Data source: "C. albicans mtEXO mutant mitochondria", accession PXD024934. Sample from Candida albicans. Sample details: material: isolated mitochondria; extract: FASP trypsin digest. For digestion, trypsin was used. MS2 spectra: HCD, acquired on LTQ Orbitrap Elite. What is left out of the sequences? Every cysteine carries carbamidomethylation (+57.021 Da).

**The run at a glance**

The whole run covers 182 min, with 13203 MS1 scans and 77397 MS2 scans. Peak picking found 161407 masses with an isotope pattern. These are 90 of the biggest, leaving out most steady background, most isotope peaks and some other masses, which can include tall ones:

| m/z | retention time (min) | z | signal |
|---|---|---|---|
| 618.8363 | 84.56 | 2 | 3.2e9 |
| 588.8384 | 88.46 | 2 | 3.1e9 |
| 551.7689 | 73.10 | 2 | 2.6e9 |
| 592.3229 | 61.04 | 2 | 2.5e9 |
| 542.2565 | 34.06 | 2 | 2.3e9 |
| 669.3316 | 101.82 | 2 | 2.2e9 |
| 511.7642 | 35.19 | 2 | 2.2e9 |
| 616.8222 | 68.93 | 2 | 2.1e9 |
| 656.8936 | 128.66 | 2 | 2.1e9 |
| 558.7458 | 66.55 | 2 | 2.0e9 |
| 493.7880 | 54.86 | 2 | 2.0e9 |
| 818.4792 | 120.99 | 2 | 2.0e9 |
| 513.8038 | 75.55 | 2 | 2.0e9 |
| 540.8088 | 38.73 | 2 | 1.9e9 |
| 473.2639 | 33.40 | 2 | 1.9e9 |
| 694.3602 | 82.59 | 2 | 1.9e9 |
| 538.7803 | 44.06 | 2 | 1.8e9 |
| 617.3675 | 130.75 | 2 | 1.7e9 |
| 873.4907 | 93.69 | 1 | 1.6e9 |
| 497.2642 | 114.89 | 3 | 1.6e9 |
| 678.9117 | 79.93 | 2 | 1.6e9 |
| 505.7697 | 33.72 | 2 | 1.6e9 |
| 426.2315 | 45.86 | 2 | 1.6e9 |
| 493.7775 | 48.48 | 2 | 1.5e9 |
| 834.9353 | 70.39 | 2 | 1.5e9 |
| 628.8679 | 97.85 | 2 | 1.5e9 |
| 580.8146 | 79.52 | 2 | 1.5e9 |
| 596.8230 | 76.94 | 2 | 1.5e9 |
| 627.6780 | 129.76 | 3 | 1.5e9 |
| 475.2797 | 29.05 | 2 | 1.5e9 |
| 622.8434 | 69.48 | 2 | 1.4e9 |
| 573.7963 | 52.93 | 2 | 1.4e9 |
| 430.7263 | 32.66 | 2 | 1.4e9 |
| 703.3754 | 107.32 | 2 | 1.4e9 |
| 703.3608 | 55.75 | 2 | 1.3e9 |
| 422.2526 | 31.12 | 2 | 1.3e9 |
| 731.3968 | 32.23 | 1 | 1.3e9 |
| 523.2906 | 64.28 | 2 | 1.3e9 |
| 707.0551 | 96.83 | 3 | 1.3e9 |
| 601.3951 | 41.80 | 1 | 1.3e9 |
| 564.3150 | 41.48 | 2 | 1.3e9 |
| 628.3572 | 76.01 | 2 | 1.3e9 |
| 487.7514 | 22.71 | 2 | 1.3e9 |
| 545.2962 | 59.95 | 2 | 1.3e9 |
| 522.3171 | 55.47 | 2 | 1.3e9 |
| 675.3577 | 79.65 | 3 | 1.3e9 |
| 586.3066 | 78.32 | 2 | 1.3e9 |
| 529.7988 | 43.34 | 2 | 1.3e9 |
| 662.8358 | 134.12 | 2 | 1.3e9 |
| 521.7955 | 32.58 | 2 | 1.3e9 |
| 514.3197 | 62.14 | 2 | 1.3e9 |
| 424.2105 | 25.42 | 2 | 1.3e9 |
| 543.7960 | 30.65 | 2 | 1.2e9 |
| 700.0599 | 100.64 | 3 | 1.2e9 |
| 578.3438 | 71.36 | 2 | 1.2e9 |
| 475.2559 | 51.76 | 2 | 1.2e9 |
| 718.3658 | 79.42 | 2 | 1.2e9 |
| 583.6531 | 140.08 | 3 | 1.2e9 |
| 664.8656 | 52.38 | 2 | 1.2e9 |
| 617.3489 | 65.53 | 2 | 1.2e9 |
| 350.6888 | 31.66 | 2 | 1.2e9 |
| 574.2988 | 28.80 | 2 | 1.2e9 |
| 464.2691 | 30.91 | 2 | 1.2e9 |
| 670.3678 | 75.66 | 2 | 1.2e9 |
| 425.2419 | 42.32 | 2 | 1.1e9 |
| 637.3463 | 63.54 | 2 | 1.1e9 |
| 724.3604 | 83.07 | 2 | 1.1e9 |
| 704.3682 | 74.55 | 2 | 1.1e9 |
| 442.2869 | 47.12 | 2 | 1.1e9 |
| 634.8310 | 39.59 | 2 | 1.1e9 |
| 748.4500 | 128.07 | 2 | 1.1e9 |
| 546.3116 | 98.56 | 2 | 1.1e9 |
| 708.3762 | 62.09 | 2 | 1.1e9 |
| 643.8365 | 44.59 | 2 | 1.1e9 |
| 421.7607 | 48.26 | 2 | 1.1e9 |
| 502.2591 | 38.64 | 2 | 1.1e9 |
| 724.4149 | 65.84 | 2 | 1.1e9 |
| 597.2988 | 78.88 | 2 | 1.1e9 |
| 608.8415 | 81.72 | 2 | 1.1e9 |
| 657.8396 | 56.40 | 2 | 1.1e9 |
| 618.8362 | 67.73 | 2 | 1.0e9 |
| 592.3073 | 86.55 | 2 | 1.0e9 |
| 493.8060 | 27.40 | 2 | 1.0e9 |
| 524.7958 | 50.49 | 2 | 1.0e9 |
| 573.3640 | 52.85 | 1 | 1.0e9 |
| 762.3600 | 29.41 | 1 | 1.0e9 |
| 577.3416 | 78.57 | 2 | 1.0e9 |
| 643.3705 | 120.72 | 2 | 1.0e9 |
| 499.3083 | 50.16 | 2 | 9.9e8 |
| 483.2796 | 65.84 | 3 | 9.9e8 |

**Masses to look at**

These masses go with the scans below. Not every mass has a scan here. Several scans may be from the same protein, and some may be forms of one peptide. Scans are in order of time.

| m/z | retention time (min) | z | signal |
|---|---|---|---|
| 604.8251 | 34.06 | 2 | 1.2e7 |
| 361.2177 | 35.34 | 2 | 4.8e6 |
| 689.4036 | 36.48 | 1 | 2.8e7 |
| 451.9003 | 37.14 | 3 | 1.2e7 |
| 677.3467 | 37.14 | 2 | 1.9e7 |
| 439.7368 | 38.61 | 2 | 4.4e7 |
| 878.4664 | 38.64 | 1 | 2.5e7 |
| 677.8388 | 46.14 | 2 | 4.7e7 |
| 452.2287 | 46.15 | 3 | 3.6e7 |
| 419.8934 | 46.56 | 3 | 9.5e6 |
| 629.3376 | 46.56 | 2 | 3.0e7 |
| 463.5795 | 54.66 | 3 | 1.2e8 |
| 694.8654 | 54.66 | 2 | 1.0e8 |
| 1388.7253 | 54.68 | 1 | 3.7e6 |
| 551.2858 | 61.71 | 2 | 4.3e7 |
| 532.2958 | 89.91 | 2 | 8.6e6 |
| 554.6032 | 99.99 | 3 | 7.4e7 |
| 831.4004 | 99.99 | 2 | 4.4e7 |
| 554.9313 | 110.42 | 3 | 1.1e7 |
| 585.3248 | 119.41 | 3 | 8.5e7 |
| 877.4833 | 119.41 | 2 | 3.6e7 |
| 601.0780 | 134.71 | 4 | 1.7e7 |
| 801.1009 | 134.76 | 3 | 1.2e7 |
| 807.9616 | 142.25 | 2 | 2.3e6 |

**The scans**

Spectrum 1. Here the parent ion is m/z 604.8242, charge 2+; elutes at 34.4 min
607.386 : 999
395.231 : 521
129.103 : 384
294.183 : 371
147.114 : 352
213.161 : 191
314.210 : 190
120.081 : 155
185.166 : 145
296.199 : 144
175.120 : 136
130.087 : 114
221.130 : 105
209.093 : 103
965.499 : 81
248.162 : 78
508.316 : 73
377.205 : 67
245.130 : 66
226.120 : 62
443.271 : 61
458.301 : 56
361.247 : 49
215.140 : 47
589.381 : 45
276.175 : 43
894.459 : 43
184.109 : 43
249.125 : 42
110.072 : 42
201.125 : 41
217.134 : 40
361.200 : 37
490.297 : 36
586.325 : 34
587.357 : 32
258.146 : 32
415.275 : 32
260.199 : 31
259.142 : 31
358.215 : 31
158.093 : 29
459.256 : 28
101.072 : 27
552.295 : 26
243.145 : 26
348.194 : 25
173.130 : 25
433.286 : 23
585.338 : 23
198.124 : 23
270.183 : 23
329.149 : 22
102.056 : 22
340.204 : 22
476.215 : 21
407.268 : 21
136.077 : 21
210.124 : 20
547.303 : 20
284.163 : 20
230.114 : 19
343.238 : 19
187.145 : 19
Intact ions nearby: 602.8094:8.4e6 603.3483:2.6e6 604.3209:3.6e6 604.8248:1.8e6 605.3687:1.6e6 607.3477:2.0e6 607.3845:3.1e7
Candidate: NKAEQFITEK at M+1 (almost certain)
Protein: Mitochondrial 54S ribosomal protein YmL15 (CAALFM_C112610WA, Q59M32)
Identified fragments: 101.072 is Q immonium | 102.056 is E immonium | 120.081 is F immonium | 129.103 is y1-H2O | 130.087 is y1-NH3 | 147.114 is y1 | 226.120 is b2-NH3 | 243.145 is b2 | 258.146 is y2-H2O | 377.205 is y3 | 490.297 is y4 | 547.303 is y9(2+) | 894.459 is y7 | 965.499 is y8

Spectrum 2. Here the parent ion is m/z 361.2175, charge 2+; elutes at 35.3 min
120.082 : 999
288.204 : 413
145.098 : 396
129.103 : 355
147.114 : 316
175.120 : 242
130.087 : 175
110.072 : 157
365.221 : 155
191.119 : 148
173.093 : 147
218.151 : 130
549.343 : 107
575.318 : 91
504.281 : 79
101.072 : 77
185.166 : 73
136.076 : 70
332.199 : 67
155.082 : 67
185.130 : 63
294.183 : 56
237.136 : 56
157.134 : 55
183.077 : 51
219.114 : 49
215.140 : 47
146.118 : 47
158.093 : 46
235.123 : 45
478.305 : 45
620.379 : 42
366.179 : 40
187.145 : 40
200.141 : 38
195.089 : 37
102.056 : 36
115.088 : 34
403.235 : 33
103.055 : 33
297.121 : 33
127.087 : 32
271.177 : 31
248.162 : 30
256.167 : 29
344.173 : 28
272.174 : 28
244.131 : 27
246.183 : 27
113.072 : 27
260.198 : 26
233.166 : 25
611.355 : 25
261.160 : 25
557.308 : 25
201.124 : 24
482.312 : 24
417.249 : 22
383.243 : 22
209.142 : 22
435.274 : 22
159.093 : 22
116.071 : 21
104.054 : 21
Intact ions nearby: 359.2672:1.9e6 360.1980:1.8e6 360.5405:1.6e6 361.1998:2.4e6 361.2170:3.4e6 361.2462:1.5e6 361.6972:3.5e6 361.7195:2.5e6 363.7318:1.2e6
Candidate: TAAIFAK (almost certain)
Protein: Mitochondrial 54S ribosomal protein YmL15 (CAALFM_C112610WA, Q59M32)
Identified fragments: 120.082 is F immonium | 129.103 is y1-H2O | 130.087 is y1-NH3 | 145.098 is a2 | 147.114 is y1 | 155.082 is b2-H2O | 157.134 is int(AI-CO) | 173.093 is b2 | 185.130 is int(AI) | 191.119 is int(FA-CO) | 200.141 is y2-H2O | 201.124 is y2-NH3 | 218.151 is y2 | 219.114 is int(FA) | 233.166 is int(IF-CO) | 244.131 is b3 | 256.167 is int(AAI) | 261.160 is int(IF) | 332.199 is int(AIF) | 365.221 is y3 | 403.235 is int(AAIF) | 478.305 is y4 | 504.281 is b5 | 549.343 is y5 | 557.308 is b6-H2O | 575.318 is b6 | 620.379 is y6

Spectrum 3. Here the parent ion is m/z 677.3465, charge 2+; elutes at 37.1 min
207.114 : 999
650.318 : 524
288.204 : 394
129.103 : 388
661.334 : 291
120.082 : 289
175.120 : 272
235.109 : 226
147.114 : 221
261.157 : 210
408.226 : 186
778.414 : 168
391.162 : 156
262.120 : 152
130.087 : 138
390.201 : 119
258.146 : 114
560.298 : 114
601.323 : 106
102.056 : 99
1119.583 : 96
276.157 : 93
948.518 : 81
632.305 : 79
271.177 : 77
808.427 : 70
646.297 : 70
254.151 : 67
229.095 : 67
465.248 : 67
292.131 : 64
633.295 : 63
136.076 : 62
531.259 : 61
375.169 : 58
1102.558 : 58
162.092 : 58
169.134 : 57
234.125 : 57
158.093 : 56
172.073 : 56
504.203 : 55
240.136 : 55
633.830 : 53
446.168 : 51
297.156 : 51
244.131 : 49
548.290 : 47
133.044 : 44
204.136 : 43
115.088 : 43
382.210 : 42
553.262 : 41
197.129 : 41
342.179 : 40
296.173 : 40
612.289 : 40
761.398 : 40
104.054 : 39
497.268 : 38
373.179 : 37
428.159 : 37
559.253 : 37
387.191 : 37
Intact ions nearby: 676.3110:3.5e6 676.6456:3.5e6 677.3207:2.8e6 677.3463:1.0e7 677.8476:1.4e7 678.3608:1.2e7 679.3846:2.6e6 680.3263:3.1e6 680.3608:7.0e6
Candidate: SFGNGIKPYNEK (almost certain)
Protein: Mitochondrial 54S ribosomal protein YmL15 (CAALFM_C112610WA, Q59M32)
Identified fragments: 102.056 is E immonium | 120.082 is F immonium | 129.103 is y1-H2O | 130.087 is y1-NH3 | 136.076 is Y immonium | 147.114 is y1 | 172.073 is int(GN) | 207.114 is a2 | 229.095 is int(GNG) | 235.109 is b2 | 258.146 is y2-H2O | 276.157 is y2 | 292.131 is b3 | 342.179 is int(GNGI) | 375.169 is int(PYN) | 390.201 is y3 | 446.168 is b5-NH3 | 531.259 is b10-NH3(2+) | 553.262 is y4 | 559.253 is b6-NH3 | 560.298 is y10(2+) | 632.305 is y5-H2O | 633.295 is y5-NH3 | 633.830 is y11(2+) | 650.318 is y5 | 778.414 is y6 | 948.518 is y8 | 1102.558 is y10-NH3 | 1119.583 is y10

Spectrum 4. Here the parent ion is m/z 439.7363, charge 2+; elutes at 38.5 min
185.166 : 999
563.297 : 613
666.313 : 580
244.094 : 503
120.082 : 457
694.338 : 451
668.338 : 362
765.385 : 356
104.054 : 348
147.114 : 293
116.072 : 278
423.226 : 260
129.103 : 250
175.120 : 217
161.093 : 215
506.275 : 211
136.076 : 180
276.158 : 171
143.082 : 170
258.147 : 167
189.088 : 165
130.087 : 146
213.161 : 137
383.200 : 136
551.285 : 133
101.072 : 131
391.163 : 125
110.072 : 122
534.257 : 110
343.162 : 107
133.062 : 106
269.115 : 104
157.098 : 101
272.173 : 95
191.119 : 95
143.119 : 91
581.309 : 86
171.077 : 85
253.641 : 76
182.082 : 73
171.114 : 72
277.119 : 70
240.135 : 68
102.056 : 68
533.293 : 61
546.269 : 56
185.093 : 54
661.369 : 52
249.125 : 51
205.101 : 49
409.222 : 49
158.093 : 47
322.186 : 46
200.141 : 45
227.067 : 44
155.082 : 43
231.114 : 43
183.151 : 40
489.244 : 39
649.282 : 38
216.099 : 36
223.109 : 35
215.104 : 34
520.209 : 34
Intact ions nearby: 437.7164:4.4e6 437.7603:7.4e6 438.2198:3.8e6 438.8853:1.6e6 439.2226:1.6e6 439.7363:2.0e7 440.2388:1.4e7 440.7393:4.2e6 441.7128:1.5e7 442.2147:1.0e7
Candidate: LVDQFEK (almost certain)
Protein: Mitochondrial 54S ribosomal protein YmL15 (CAALFM_C112610WA, Q59M32)
Identified fragments: 101.072 is Q immonium | 102.056 is E immonium | 120.082 is F immonium | 129.103 is y1-H2O | 130.087 is y1-NH3 | 147.114 is y1 | 185.166 is a2 | 213.161 is b2 | 258.147 is y2-H2O | 276.158 is y2 | 343.162 is int(VDQ) | 391.163 is int(DQF) | 423.226 is y3 | 520.209 is int(DQFE) | 534.257 is y4-NH3 | 551.285 is y4 | 649.282 is y5-NH3 | 666.313 is y5 | 765.385 is y6

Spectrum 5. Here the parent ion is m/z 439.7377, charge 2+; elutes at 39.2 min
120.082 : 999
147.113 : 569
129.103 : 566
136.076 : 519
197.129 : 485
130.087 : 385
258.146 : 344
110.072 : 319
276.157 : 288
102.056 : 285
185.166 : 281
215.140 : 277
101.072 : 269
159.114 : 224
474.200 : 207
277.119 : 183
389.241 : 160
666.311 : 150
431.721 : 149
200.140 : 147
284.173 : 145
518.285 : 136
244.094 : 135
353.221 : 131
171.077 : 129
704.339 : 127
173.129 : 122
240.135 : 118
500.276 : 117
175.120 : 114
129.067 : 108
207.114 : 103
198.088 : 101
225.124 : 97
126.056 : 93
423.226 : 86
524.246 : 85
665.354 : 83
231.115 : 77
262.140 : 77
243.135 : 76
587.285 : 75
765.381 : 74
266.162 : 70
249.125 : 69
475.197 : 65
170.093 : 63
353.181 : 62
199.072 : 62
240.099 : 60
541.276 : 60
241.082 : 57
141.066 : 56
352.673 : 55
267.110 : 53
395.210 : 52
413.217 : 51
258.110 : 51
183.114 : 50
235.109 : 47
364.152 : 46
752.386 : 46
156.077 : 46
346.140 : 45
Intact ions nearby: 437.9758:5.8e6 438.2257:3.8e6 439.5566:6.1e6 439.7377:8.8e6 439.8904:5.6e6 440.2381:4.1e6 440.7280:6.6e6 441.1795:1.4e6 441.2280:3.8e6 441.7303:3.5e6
Same precursor as scan 4. The peaks in common include scan 4's y1, y2, y3, y5 and y6.
Candidate: LVDQFEK (almost certain)
Protein: Mitochondrial 54S ribosomal protein YmL15 (CAALFM_C112610WA, Q59M32)
Identified fragments: 101.072 is Q immonium | 102.056 is E immonium | 120.082 is F immonium | 129.103 is y1-H2O | 130.087 is y1-NH3 | 147.113 is y1 | 185.166 is a2 | 258.146 is y2-H2O | 276.157 is y2 | 423.226 is y3 | 666.311 is y5 | 765.381 is y6
Looks chimeric with: QSFEIEK [z=2] - 389.241 is y3 | 518.285 is y4 | 665.354 is y5 | 752.386 is y6

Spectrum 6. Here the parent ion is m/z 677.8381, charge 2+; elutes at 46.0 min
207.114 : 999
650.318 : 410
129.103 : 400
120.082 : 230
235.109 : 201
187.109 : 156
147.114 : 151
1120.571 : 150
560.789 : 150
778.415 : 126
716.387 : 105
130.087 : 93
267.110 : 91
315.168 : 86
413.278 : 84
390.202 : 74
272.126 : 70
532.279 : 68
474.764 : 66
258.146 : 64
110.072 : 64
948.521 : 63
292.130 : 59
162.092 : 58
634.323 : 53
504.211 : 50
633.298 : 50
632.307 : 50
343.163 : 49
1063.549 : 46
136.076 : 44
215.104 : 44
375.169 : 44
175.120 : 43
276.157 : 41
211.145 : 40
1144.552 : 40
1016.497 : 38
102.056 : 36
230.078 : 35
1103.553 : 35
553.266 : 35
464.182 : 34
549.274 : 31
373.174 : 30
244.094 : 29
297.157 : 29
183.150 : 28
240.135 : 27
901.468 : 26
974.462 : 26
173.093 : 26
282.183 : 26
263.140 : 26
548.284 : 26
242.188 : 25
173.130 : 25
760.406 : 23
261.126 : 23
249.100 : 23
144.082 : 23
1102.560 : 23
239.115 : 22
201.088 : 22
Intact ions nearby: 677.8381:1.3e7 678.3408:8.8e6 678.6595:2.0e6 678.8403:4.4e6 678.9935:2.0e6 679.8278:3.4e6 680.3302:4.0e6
Relative to scan 3, the neutral mass is about 0.98 Da heavier. The peaks in common include scan 3's b3, y1, y2, y3, y4, y5, y6 and y8. Shifted by that mass, divided by the ion's charge: scan 3's y10 to 1120.571, y10(2+) to 560.789, y11(2+) to 634.323.
Candidate: SFGN[+0.9840]GIKPYNEK (almost certain)
Protein: Mitochondrial 54S ribosomal protein YmL15 (CAALFM_C112610WA, Q59M32)
Identified fragments: 102.056 is E immonium | 120.082 is F immonium | 129.103 is y1-H2O | 130.087 is y1-NH3 | 136.076 is Y immonium | 147.114 is y1 | 207.114 is a2 | 230.078 is int(GN[+0.9840]G) | 235.109 is b2 | 242.188 is int(IK) | 244.094 is int(NE) | 258.146 is y2-H2O | 261.126 is int(PY) | 276.157 is y2 | 292.130 is b3 | 343.163 is int(GN[+0.9840]GI) | 373.174 is y3-NH3 | 375.169 is int(PYN) | 390.202 is y3 | 464.182 is b5 | 474.764 is y8(2+) | 504.211 is int(PYNE) | 532.279 is y9(2+) | 553.266 is y4 | 560.789 is y10(2+) | 632.307 is y5-H2O | 633.298 is y5-NH3 | 634.323 is y11(2+) | 650.318 is y5 | 760.406 is y6-H2O | 778.415 is y6 | 948.521 is y8 | 1063.549 is y9 | 1102.560 is y10-H2O | 1103.553 is y10-NH3 | 1120.571 is y10

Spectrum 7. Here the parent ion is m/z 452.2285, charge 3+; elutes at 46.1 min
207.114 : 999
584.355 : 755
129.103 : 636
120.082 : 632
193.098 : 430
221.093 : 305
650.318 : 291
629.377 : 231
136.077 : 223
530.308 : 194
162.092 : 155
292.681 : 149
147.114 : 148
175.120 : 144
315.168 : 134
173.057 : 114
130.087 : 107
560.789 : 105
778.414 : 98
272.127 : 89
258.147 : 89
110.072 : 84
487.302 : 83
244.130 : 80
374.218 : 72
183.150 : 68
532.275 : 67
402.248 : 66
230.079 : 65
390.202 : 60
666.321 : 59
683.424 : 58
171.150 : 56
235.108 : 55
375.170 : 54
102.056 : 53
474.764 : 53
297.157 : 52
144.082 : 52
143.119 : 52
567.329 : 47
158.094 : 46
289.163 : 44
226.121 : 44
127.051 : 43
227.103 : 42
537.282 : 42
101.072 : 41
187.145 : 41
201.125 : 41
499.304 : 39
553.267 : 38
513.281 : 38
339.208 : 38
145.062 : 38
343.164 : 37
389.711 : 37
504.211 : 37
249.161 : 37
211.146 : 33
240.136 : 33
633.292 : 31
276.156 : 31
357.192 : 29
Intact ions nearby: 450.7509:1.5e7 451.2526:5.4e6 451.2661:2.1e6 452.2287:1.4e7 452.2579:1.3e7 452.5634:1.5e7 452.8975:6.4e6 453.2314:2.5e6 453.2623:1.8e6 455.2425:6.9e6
The same neutral mass as scan 6, at another charge and at about the same time. Shared peaks include that scan's y2, y3, y4, y5, y6, y8(2+), y9(2+) and y10(2+).
Candidate: SFGN[+0.9840]GIKPYNEK (almost certain)
Protein: Mitochondrial 54S ribosomal protein YmL15 (CAALFM_C112610WA, Q59M32)
Identified fragments: 102.056 is E immonium | 120.082 is F immonium | 129.103 is y1-H2O | 130.087 is y1-NH3 | 136.077 is Y immonium | 147.114 is y1 | 207.114 is a2 | 230.079 is int(GN[+0.9840]G) | 235.108 is b2 | 258.147 is y2-H2O | 276.156 is y2 | 343.164 is int(GN[+0.9840]GI) | 375.170 is int(PYN) | 389.711 is y6(2+) | 390.202 is y3 | 474.764 is y8(2+) | 504.211 is int(PYNE) | 532.275 is y9(2+) | 553.267 is y4 | 560.789 is y10(2+) | 633.292 is y5-NH3 | 650.318 is y5 | 778.414 is y6

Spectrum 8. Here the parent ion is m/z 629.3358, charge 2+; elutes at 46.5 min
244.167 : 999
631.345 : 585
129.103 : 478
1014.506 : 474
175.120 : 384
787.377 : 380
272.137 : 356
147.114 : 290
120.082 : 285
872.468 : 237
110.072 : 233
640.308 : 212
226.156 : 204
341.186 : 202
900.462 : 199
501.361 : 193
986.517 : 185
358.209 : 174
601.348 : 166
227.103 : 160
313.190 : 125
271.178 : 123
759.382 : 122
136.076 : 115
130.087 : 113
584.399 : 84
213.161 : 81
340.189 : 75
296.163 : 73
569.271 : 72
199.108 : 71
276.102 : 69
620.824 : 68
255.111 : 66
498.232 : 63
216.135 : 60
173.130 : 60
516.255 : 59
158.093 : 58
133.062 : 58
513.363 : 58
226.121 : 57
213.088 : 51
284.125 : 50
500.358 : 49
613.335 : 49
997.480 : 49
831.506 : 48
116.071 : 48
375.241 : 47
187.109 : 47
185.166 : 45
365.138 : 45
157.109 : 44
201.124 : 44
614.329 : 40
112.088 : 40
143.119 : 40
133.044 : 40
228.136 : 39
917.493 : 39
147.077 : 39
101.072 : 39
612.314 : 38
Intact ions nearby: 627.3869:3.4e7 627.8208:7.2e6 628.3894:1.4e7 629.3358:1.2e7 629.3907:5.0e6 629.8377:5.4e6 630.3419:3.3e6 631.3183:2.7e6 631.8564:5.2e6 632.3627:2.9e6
Candidate: RDPEAAFINPK (almost certain)
Protein: Mitochondrial 54S ribosomal protein YmL15 (CAALFM_C112610WA, Q59M32)
Identified fragments: 112.088 is R-NH3 immonium | 120.082 is F immonium | 129.103 is y1-H2O | 130.087 is y1-NH3 | 147.114 is y1 | 199.108 is int(PE-CO) | 213.088 is int(DP) | 226.156 is y2-H2O | 227.103 is int(PE) | 228.136 is int(IN) | 244.167 is y2 | 255.111 is b2-NH3 | 272.137 is b2 | 341.186 is y3-NH3 | 358.209 is y3 | 498.232 is b4 | 569.271 is b5 | 612.314 is a6 | 620.824 is prec-NH3(2+) | 640.308 is b6 | 759.382 is a7 | 787.377 is b7 | 872.468 is a8 | 900.462 is b8 | 986.517 is a9 | 997.480 is b9-NH3 | 1014.506 is b9

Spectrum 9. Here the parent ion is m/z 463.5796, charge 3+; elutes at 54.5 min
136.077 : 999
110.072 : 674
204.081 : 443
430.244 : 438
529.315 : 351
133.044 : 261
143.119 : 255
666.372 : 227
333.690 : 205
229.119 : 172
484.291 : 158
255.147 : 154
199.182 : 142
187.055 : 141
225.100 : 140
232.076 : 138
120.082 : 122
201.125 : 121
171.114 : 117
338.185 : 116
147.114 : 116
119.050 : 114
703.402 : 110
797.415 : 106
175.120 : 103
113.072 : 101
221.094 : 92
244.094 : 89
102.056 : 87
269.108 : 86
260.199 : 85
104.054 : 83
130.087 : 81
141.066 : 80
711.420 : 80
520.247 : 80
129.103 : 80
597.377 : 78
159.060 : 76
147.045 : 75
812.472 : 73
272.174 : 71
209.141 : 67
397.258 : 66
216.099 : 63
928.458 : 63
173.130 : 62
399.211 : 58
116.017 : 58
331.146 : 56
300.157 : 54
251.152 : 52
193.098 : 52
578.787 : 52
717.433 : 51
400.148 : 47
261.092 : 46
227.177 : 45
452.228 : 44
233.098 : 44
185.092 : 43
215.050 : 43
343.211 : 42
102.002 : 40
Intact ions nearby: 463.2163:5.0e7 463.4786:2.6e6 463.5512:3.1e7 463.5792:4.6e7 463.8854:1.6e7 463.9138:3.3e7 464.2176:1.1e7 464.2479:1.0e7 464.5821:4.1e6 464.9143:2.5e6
Candidate: YGLNETNISHIK (almost certain)
Protein: Mitochondrial 54S ribosomal protein YmL15 (CAALFM_C112610WA, Q59M32)
Identified fragments: 102.056 is E immonium | 110.072 is H immonium | 129.103 is y1-H2O | 130.087 is y1-NH3 | 136.077 is Y immonium | 147.114 is y1 | 193.098 is a2 | 221.094 is b2 | 260.199 is y2 | 338.185 is int(ISH) | 397.258 is y3 | 452.228 is int(NISH) | 484.291 is y4 | 597.377 is y5 | 711.420 is y6 | 812.472 is y7

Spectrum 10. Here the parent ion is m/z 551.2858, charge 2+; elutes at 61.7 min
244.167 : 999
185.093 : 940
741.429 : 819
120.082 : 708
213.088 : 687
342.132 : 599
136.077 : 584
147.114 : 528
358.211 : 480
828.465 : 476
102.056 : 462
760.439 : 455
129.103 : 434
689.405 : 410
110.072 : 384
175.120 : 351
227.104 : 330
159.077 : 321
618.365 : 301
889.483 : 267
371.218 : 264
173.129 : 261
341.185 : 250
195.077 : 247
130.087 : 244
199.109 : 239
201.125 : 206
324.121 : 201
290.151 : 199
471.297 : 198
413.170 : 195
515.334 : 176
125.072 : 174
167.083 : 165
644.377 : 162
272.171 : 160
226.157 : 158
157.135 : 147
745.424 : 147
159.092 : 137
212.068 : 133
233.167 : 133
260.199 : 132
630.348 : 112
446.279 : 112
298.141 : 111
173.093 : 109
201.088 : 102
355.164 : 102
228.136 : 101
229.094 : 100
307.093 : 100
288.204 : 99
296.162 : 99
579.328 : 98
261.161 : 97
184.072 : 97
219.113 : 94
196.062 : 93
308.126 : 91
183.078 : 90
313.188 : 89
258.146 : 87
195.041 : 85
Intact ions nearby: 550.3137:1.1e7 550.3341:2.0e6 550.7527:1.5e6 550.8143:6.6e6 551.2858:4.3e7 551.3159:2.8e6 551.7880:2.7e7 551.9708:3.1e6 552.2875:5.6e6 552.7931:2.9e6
Compared with scan 8, the neutral mass is about 156.10 Da lighter. The peaks in common include that scan's y1, y2 and y3. Moved by the same mass: that scan's b4 to 342.132 (b3 here), b5 to 413.170 (b4 here).
Candidate: DPEAAFINPK (almost certain)
Protein: Mitochondrial 54S ribosomal protein YmL15 (CAALFM_C112610WA, Q59M32)
Identified fragments: 102.056 is E immonium | 120.082 is F immonium | 129.103 is y1-H2O | 130.087 is y1-NH3 | 147.114 is y1 | 173.093 is int(EA-CO) | 183.078 is int(EA-H2O) | 185.093 is a2 | 195.077 is b2-H2O | 199.109 is int(PE-CO) | 201.088 is int(EA) | 213.088 is b2 | 219.113 is int(AF) | 226.157 is y2-H2O | 227.104 is int(PE) | 228.136 is int(IN) | 233.167 is int(FI-CO) | 244.167 is y2 | 261.161 is int(FI) | 290.151 is int(AAF) | 298.141 is int(PEA) | 324.121 is b3-H2O | 341.185 is y3-NH3 | 342.132 is b3 | 358.211 is y3 | 413.170 is b4 | 471.297 is y4 | 618.365 is y5 | 689.405 is y6 | 760.439 is y7 | 889.483 is y8

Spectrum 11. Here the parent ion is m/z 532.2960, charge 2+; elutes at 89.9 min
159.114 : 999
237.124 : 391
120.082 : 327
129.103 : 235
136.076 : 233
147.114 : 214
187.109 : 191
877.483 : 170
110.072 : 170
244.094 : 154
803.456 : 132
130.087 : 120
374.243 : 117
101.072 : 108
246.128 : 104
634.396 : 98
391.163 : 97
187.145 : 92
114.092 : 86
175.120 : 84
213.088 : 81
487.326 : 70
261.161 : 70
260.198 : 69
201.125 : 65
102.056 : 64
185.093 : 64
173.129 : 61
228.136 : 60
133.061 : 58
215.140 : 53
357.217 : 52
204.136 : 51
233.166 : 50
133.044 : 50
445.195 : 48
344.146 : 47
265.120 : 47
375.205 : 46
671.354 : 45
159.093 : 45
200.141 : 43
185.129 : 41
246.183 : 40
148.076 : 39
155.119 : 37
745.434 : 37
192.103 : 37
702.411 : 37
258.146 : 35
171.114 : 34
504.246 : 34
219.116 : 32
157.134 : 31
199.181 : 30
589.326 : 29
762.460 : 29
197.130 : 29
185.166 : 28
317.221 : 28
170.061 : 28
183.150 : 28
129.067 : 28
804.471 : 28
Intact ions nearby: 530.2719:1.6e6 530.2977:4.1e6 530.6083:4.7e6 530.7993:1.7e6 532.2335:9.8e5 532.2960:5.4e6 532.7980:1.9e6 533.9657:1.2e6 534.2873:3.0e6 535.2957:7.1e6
Candidate: SVDQFLNLK (almost certain)
Protein: LSM complex subunit LSm2 (SNP3, A0A1D8PSP7)
Identified fragments: 101.072 is Q immonium | 120.082 is F immonium | 129.103 is y1-H2O | 130.087 is y1-NH3 | 147.114 is y1 | 159.114 is a2 | 187.109 is b2 | 200.141 is int(LN-CO) | 228.136 is int(LN) | 233.166 is int(FL-CO) | 244.094 is int(DQ) | 260.198 is y2 | 261.161 is int(FL) | 357.217 is y3-NH3 | 374.243 is y3 | 375.205 is int(FLN) | 391.163 is int(DQF) | 487.326 is y4 | 504.246 is int(DQFL) | 634.396 is y5 | 745.434 is y6-NH3 | 762.460 is y6 | 877.483 is y7

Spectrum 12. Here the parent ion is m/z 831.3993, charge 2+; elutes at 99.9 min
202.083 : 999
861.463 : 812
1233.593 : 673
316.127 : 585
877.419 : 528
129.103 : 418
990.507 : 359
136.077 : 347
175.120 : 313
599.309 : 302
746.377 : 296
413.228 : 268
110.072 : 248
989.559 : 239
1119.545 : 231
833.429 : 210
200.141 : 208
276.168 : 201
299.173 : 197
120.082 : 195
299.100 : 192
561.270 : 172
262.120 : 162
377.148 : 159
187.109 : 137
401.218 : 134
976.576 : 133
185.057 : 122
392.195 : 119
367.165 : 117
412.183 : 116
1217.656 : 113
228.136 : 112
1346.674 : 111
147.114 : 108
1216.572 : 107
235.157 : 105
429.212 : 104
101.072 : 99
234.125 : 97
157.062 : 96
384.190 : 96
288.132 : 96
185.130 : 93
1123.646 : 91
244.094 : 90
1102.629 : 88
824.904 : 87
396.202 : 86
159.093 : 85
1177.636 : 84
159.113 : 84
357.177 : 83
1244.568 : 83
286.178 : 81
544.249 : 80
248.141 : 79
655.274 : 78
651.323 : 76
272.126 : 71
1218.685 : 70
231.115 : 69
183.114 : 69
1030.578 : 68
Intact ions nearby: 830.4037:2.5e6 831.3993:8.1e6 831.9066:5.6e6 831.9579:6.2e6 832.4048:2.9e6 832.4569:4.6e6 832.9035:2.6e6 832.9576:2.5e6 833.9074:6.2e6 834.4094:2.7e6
Candidate: SNNINEIMFWHTR (almost certain)
Protein: Mitochondrial 54S ribosomal protein YmL15 (CAALFM_C112610WA, Q59M32)
Identified fragments: 110.072 is H immonium | 120.082 is F immonium | 159.093 is W immonium | 175.120 is y1 | 185.057 is b2-NH3 | 200.141 is int(NI-CO) | 202.083 is b2 | 228.136 is int(NI) | 244.094 is int(NE) | 276.168 is y2 | 288.132 is a3 | 299.100 is b3-NH3 | 316.127 is b3 | 357.177 is int(INE) | 396.202 is y3-NH3 | 401.218 is a4 | 412.183 is b4-NH3 | 413.228 is y3 | 429.212 is b4 | 599.309 is y4 | 655.274 is b6-NH3 | 746.377 is y5 | 877.419 is y6 | 990.507 is y7 | 1119.545 is y8 | 1216.572 is y9-NH3 | 1233.593 is y9 | 1346.674 is y10
Looks chimeric with: LANFDIKPIFTNNR [z=2] - 185.130 is b2 | 299.173 is b3 | 561.270 is b5 | 651.323 is y5 | 861.463 is y7 | 989.559 is y8

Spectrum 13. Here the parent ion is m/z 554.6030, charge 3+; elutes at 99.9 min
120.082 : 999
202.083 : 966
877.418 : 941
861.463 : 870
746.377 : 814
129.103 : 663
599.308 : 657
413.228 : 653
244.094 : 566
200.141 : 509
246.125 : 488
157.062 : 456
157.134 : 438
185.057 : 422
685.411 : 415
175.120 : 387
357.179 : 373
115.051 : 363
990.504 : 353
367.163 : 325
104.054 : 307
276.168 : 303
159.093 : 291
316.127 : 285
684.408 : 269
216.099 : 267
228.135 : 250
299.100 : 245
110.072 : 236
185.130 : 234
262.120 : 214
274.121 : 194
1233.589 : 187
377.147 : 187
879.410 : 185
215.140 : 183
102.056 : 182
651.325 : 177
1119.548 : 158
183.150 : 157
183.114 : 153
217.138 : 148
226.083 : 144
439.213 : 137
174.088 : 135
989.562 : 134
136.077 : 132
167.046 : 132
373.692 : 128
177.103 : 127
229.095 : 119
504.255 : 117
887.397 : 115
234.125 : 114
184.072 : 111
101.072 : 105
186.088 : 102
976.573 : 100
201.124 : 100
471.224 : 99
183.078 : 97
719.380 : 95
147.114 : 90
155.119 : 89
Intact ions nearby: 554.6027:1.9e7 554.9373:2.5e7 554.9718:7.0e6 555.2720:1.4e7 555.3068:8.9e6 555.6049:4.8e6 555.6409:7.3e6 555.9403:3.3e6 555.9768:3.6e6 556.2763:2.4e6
Same neutral mass as scan 12, at another charge and at about the same time. The peaks in common include that scan's y2, y3, y4, y5, y6, y7, y8 and y9.
Candidate: SNNINEIMFWHTR (almost certain)
Protein: Mitochondrial 54S ribosomal protein YmL15 (CAALFM_C112610WA, Q59M32)
Identified fragments: 102.056 is E immonium | 104.054 is M immonium | 110.072 is H immonium | 120.082 is F immonium | 159.093 is W immonium | 174.088 is a2 | 175.120 is y1 | 184.072 is b2-H2O | 185.057 is b2-NH3 | 200.141 is int(NI-CO) | 202.083 is b2 | 216.099 is int(NE-CO) | 226.083 is int(NE-H2O) | 228.135 is int(NI) | 229.095 is int(NN) | 244.094 is int(NE) | 276.168 is y2 | 299.100 is b3-NH3 | 316.127 is b3 | 357.179 is int(INE) | 373.692 is y5(2+) | 413.228 is y3 | 439.213 is y6(2+) | 471.224 is int(NINE) | 599.308 is y4 | 746.377 is y5 | 877.418 is y6 | 990.504 is y7 | 1119.548 is y8 | 1233.589 is y9

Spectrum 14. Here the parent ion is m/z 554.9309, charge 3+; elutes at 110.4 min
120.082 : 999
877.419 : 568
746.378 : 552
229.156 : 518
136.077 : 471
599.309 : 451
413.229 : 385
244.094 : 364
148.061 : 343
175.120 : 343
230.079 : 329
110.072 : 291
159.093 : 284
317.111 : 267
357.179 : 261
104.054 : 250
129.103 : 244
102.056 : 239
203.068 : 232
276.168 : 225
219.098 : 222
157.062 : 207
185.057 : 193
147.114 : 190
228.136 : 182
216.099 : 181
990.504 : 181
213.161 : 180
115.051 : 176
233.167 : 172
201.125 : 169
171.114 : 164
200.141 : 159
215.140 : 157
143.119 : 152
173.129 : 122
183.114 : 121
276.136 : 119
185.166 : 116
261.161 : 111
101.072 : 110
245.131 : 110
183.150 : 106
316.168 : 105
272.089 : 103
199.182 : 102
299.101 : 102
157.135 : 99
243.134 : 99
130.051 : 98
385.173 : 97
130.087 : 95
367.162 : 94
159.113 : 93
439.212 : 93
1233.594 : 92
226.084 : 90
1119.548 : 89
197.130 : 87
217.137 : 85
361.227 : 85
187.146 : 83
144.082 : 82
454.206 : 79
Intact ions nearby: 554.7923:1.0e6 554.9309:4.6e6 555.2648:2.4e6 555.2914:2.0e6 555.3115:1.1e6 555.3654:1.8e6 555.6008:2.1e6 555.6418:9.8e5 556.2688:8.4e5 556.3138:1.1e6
Relative to scan 13, the neutral mass is about 0.98 Da heavier. The peaks in common include scan 13's y3, y4, y5, y6, y6(2+), y7, y8 and y9. Moved by the same mass: that scan's b2 to 203.068, b3 to 317.111.
Candidate: SN[+0.9840]NINEIMFWHTR (highly likely); alternatively SNN[+0.9840]INEIMFWHTR (less likely)
The peaks do not settle the modification site.
Protein: Mitochondrial 54S ribosomal protein YmL15 (CAALFM_C112610WA, Q59M32)
Identified fragments for the first candidate: 102.056 is E immonium | 104.054 is M immonium | 110.072 is H immonium | 120.082 is F immonium | 159.093 is W immonium | 175.120 is y1 | 185.057 is b2-H2O | 200.141 is int(NI-CO) | 203.068 is b2 | 215.140 is int(EI-CO) | 216.099 is int(NE-CO) | 226.084 is int(NE-H2O) | 228.136 is int(NI) | 230.079 is int(N[+0.9840]N) | 243.134 is int(EI) | 244.094 is int(NE) | 276.168 is y2 | 299.101 is b3-H2O | 317.111 is b3 | 357.179 is int(INE) | 413.229 is y3 | 439.212 is y6(2+) | 599.309 is y4 | 746.378 is y5 | 877.419 is y6 | 990.504 is y7 | 1119.548 is y8 | 1233.594 is y9

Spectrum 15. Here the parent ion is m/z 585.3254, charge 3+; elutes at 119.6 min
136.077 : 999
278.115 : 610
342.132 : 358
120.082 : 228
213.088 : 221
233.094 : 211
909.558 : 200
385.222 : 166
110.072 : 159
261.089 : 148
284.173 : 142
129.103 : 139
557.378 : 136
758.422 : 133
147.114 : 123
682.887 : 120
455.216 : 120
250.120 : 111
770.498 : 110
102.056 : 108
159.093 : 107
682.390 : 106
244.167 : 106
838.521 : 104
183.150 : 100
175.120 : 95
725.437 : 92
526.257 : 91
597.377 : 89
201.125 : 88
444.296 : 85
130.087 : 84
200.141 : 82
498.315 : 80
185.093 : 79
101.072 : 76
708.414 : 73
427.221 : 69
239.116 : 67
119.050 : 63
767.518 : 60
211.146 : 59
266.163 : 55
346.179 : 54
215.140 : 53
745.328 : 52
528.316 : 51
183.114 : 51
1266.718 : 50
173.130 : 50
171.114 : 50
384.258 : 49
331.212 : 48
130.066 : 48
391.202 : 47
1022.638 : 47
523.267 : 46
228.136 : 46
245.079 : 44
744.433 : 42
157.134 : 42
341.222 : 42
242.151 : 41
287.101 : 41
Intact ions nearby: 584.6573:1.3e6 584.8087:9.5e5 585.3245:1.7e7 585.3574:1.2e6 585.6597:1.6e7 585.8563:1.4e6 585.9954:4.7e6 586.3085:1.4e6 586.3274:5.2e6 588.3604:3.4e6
Candidate: YNIPDEIALQVITHK (almost certain)
Protein: Mitochondrial 54S ribosomal protein YmL15 (CAALFM_C112610WA, Q59M32)
Identified fragments: 101.072 is Q immonium | 102.056 is E immonium | 110.072 is H immonium | 129.103 is y1-H2O | 130.087 is y1-NH3 | 136.077 is Y immonium | 147.114 is y1 | 183.150 is int(IP-CO) | 185.093 is int(PD-CO) | 200.141 is int(NI-CO) | 211.146 is int(IP) | 213.088 is int(PD) | 215.140 is int(IT) | 228.136 is int(NI) | 239.116 is int(TH) | 242.151 is int(LQ) | 245.079 is int(DE) | 250.120 is a2 | 261.089 is b2-NH3 | 266.163 is y2-H2O | 278.115 is b2 | 284.173 is y2 | 341.222 is int(LQV) | 342.132 is int(PDE) | 385.222 is y3 | 391.202 is b3 | 455.216 is int(IPDE) | 526.257 is int(PDEIA) | 597.377 is y5 | 682.390 is y12(2+) | 682.887 is y12(2+) M+1 | 708.414 is y6-NH3 | 725.437 is y6 | 838.521 is y7 | 909.558 is y8 | 1022.638 is y9 | 1266.718 is y11

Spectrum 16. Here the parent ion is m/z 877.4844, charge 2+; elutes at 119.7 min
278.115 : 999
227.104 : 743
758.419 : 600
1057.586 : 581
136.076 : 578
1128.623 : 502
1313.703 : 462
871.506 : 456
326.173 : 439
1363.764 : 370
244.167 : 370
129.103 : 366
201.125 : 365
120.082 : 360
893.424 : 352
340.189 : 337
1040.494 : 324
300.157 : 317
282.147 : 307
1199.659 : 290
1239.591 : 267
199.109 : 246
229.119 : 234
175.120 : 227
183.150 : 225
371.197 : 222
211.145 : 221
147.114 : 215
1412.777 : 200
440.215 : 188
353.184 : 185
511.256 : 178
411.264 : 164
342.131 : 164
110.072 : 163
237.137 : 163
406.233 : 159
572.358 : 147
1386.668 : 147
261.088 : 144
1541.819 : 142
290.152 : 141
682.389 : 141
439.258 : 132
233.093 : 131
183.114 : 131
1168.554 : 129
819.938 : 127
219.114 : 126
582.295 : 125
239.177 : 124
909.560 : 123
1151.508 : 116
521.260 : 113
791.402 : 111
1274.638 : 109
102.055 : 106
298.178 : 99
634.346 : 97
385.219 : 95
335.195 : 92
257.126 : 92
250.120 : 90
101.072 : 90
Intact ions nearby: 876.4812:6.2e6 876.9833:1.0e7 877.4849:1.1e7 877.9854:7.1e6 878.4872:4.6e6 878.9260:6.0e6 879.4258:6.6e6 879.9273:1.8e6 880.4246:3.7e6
The same neutral mass as scan 15, at another charge and at about the same time. Shared peaks include that scan's b2, y1, y3, y8 and y12(2+).
Candidate: YNIPDEIALQVITHK (highly likely)
Protein: Mitochondrial 54S ribosomal protein YmL15 (CAALFM_C112610WA, Q59M32)
Identified fragments: 101.072 is Q immonium | 102.055 is E immonium | 110.072 is H immonium | 129.103 is y1-H2O | 136.076 is Y immonium | 147.114 is y1 | 250.120 is a2 | 261.088 is b2-NH3 | 278.115 is b2 | 385.219 is y3 | 682.389 is y12(2+) | 909.560 is y8 | 1363.764 is y12
Looks chimeric with: IPEVNAAWLGEQGVIR [z=2] - 175.120 is y1 | 211.145 is b2 | 340.189 is b3 | 439.258 is b4 | 572.358 is y5 | 758.419 is y7 | 871.506 is y8 | 1057.586 is y9 | 1128.623 is y10 | 1199.659 is y11 | 1313.703 is y12 | 1412.777 is y13 | 1541.819 is y14

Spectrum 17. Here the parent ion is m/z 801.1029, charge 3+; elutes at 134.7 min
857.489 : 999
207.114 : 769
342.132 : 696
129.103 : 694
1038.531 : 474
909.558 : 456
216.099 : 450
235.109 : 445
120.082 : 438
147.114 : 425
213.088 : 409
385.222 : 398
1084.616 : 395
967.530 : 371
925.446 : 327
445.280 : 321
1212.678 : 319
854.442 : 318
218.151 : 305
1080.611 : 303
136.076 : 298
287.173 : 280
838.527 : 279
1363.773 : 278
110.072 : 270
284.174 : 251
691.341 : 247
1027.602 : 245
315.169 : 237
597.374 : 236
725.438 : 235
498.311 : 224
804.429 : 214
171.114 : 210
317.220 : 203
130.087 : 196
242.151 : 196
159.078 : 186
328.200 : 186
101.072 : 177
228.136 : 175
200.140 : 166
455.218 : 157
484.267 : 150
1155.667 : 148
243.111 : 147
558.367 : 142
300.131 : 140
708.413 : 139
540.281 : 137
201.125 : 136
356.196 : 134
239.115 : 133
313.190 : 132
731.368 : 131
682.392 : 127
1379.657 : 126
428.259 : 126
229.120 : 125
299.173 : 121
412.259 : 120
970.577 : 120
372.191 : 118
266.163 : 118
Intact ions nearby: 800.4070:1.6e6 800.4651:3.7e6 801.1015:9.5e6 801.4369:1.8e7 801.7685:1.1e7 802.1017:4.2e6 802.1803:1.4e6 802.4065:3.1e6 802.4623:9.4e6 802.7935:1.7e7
Relative to scan 15, the neutral mass is about 647.33 Da heavier. Recurring here: that scan's y1, y2, y3, y5, y6, y7, y8 and y12(2+). Moved by the same mass: scan 15's b2 to 925.446 (b8 here), b3 to 1038.531 (b9 here).
Candidate: SFLGDKYNIPDEIALQVITHK (almost certain)
Protein: Mitochondrial 54S ribosomal protein YmL15 (CAALFM_C112610WA, Q59M32)
Identified fragments: 101.072 is Q immonium | 110.072 is H immonium | 120.082 is F immonium | 129.103 is y1-H2O | 130.087 is y1-NH3 | 136.076 is Y immonium | 147.114 is y1 | 207.114 is a2 | 235.109 is b2 | 266.163 is y2-H2O | 284.174 is y2 | 313.190 is int(ALQ) | 342.132 is int(PDE) | 385.222 is y3 | 412.259 is int(ALQV) | 455.218 is int(IPDE) | 498.311 is y4 | 597.374 is y5 | 682.392 is y12(2+) | 708.413 is y6-NH3 | 725.438 is y6 | 838.527 is y7 | 909.558 is y8 | 925.446 is b8 | 1038.531 is b9 | 1363.773 is y12 | 1379.657 is b12

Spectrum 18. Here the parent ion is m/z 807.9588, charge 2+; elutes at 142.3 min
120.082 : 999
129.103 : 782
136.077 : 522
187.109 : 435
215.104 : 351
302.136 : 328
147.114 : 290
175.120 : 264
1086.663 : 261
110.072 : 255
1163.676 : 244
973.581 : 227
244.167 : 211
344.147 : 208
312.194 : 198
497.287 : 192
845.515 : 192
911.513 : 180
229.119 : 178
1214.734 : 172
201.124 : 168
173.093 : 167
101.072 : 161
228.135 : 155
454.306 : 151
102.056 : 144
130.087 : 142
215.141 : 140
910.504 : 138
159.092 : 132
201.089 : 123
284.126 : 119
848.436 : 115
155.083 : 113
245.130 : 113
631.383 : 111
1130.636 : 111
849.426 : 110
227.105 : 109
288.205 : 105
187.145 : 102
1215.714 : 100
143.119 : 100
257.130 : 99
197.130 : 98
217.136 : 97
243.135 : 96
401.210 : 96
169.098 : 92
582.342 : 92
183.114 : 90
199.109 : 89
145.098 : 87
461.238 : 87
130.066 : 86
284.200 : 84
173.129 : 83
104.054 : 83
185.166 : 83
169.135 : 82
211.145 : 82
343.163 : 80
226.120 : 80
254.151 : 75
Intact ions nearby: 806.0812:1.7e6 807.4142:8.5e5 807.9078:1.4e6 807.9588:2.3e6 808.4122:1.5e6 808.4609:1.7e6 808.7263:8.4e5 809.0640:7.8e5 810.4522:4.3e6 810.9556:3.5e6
Candidate: VSDVQLQTLLTELR (almost certain)
Protein: DNA-directed RNA polymerase II subunit (RPB4, A0A1D8PH80)
Identified fragments: 101.072 is Q immonium | 102.056 is E immonium | 169.098 is b2-H2O | 175.120 is y1 | 187.109 is b2 | 284.126 is b3-H2O | 288.205 is y2 | 302.136 is b3 | 343.163 is int(DVQ) | 401.210 is b4 | 631.383 is y5 | 845.515 is y7 | 973.581 is y8 | 1086.663 is y9 | 1214.734 is y10

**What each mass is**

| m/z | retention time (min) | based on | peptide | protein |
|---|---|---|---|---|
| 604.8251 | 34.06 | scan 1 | NKAEQFITEK at M+1 | Mitochondrial 54S ribosomal protein YmL15 (Q59M32) |
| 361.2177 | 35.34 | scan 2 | TAAIFAK | Mitochondrial 54S ribosomal protein YmL15 (Q59M32) |
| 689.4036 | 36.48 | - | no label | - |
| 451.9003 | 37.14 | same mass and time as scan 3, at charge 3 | SFGNGIKPYNEK | Mitochondrial 54S ribosomal protein YmL15 (Q59M32) |
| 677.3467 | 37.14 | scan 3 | SFGNGIKPYNEK | Mitochondrial 54S ribosomal protein YmL15 (Q59M32) |
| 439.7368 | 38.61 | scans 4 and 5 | LVDQFEK | Mitochondrial 54S ribosomal protein YmL15 (Q59M32) |
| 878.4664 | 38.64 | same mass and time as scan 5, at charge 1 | LVDQFEK | Mitochondrial 54S ribosomal protein YmL15 (Q59M32) |
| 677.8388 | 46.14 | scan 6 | SFGN[+0.9840]GIKPYNEK | Mitochondrial 54S ribosomal protein YmL15 (Q59M32) |
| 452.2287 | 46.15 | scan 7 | SFGN[+0.9840]GIKPYNEK | Mitochondrial 54S ribosomal protein YmL15 (Q59M32) |
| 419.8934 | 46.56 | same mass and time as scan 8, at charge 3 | RDPEAAFINPK | Mitochondrial 54S ribosomal protein YmL15 (Q59M32) |
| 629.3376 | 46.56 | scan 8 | RDPEAAFINPK | Mitochondrial 54S ribosomal protein YmL15 (Q59M32) |
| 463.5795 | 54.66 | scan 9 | YGLNETNISHIK | Mitochondrial 54S ribosomal protein YmL15 (Q59M32) |
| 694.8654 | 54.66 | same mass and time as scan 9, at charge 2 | YGLNETNISHIK | Mitochondrial 54S ribosomal protein YmL15 (Q59M32) |
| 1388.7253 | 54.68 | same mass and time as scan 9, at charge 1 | YGLNETNISHIK | Mitochondrial 54S ribosomal protein YmL15 (Q59M32) |
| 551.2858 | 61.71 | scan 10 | DPEAAFINPK | Mitochondrial 54S ribosomal protein YmL15 (Q59M32) |
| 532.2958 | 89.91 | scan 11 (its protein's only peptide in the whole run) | SVDQFLNLK | SNP3 (rests on one peptide) |
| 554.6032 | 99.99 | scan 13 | SNNINEIMFWHTR | Mitochondrial 54S ribosomal protein YmL15 (Q59M32) |
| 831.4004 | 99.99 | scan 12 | SNNINEIMFWHTR | Mitochondrial 54S ribosomal protein YmL15 (Q59M32) |
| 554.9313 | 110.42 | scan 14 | SN[+0.9840]NINEIMFWHTR (site uncertain) | Mitochondrial 54S ribosomal protein YmL15 (Q59M32) |
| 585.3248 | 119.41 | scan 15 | YNIPDEIALQVITHK | Mitochondrial 54S ribosomal protein YmL15 (Q59M32) |
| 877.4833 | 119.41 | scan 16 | YNIPDEIALQVITHK | Mitochondrial 54S ribosomal protein YmL15 (Q59M32) |
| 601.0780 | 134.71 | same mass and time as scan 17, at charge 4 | SFLGDKYNIPDEIALQVITHK | Mitochondrial 54S ribosomal protein YmL15 (Q59M32) |
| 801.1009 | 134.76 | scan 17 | SFLGDKYNIPDEIALQVITHK | Mitochondrial 54S ribosomal protein YmL15 (Q59M32) |
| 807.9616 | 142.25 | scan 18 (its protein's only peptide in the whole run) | VSDVQLQTLLTELR | RPB4 (rests on one peptide) |

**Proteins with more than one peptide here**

- Scans 1, 2, 3, 4, 5, 6, 7, 8, 9, 10, 12, 13, 14, 15, 16 and 17: 10 peptides of Mitochondrial 54S ribosomal protein YmL15 (CAALFM_C112610WA, Q59M32). These scans cover residues 37-47, 51-95, 144-163 and 196-212 of its 220 residues.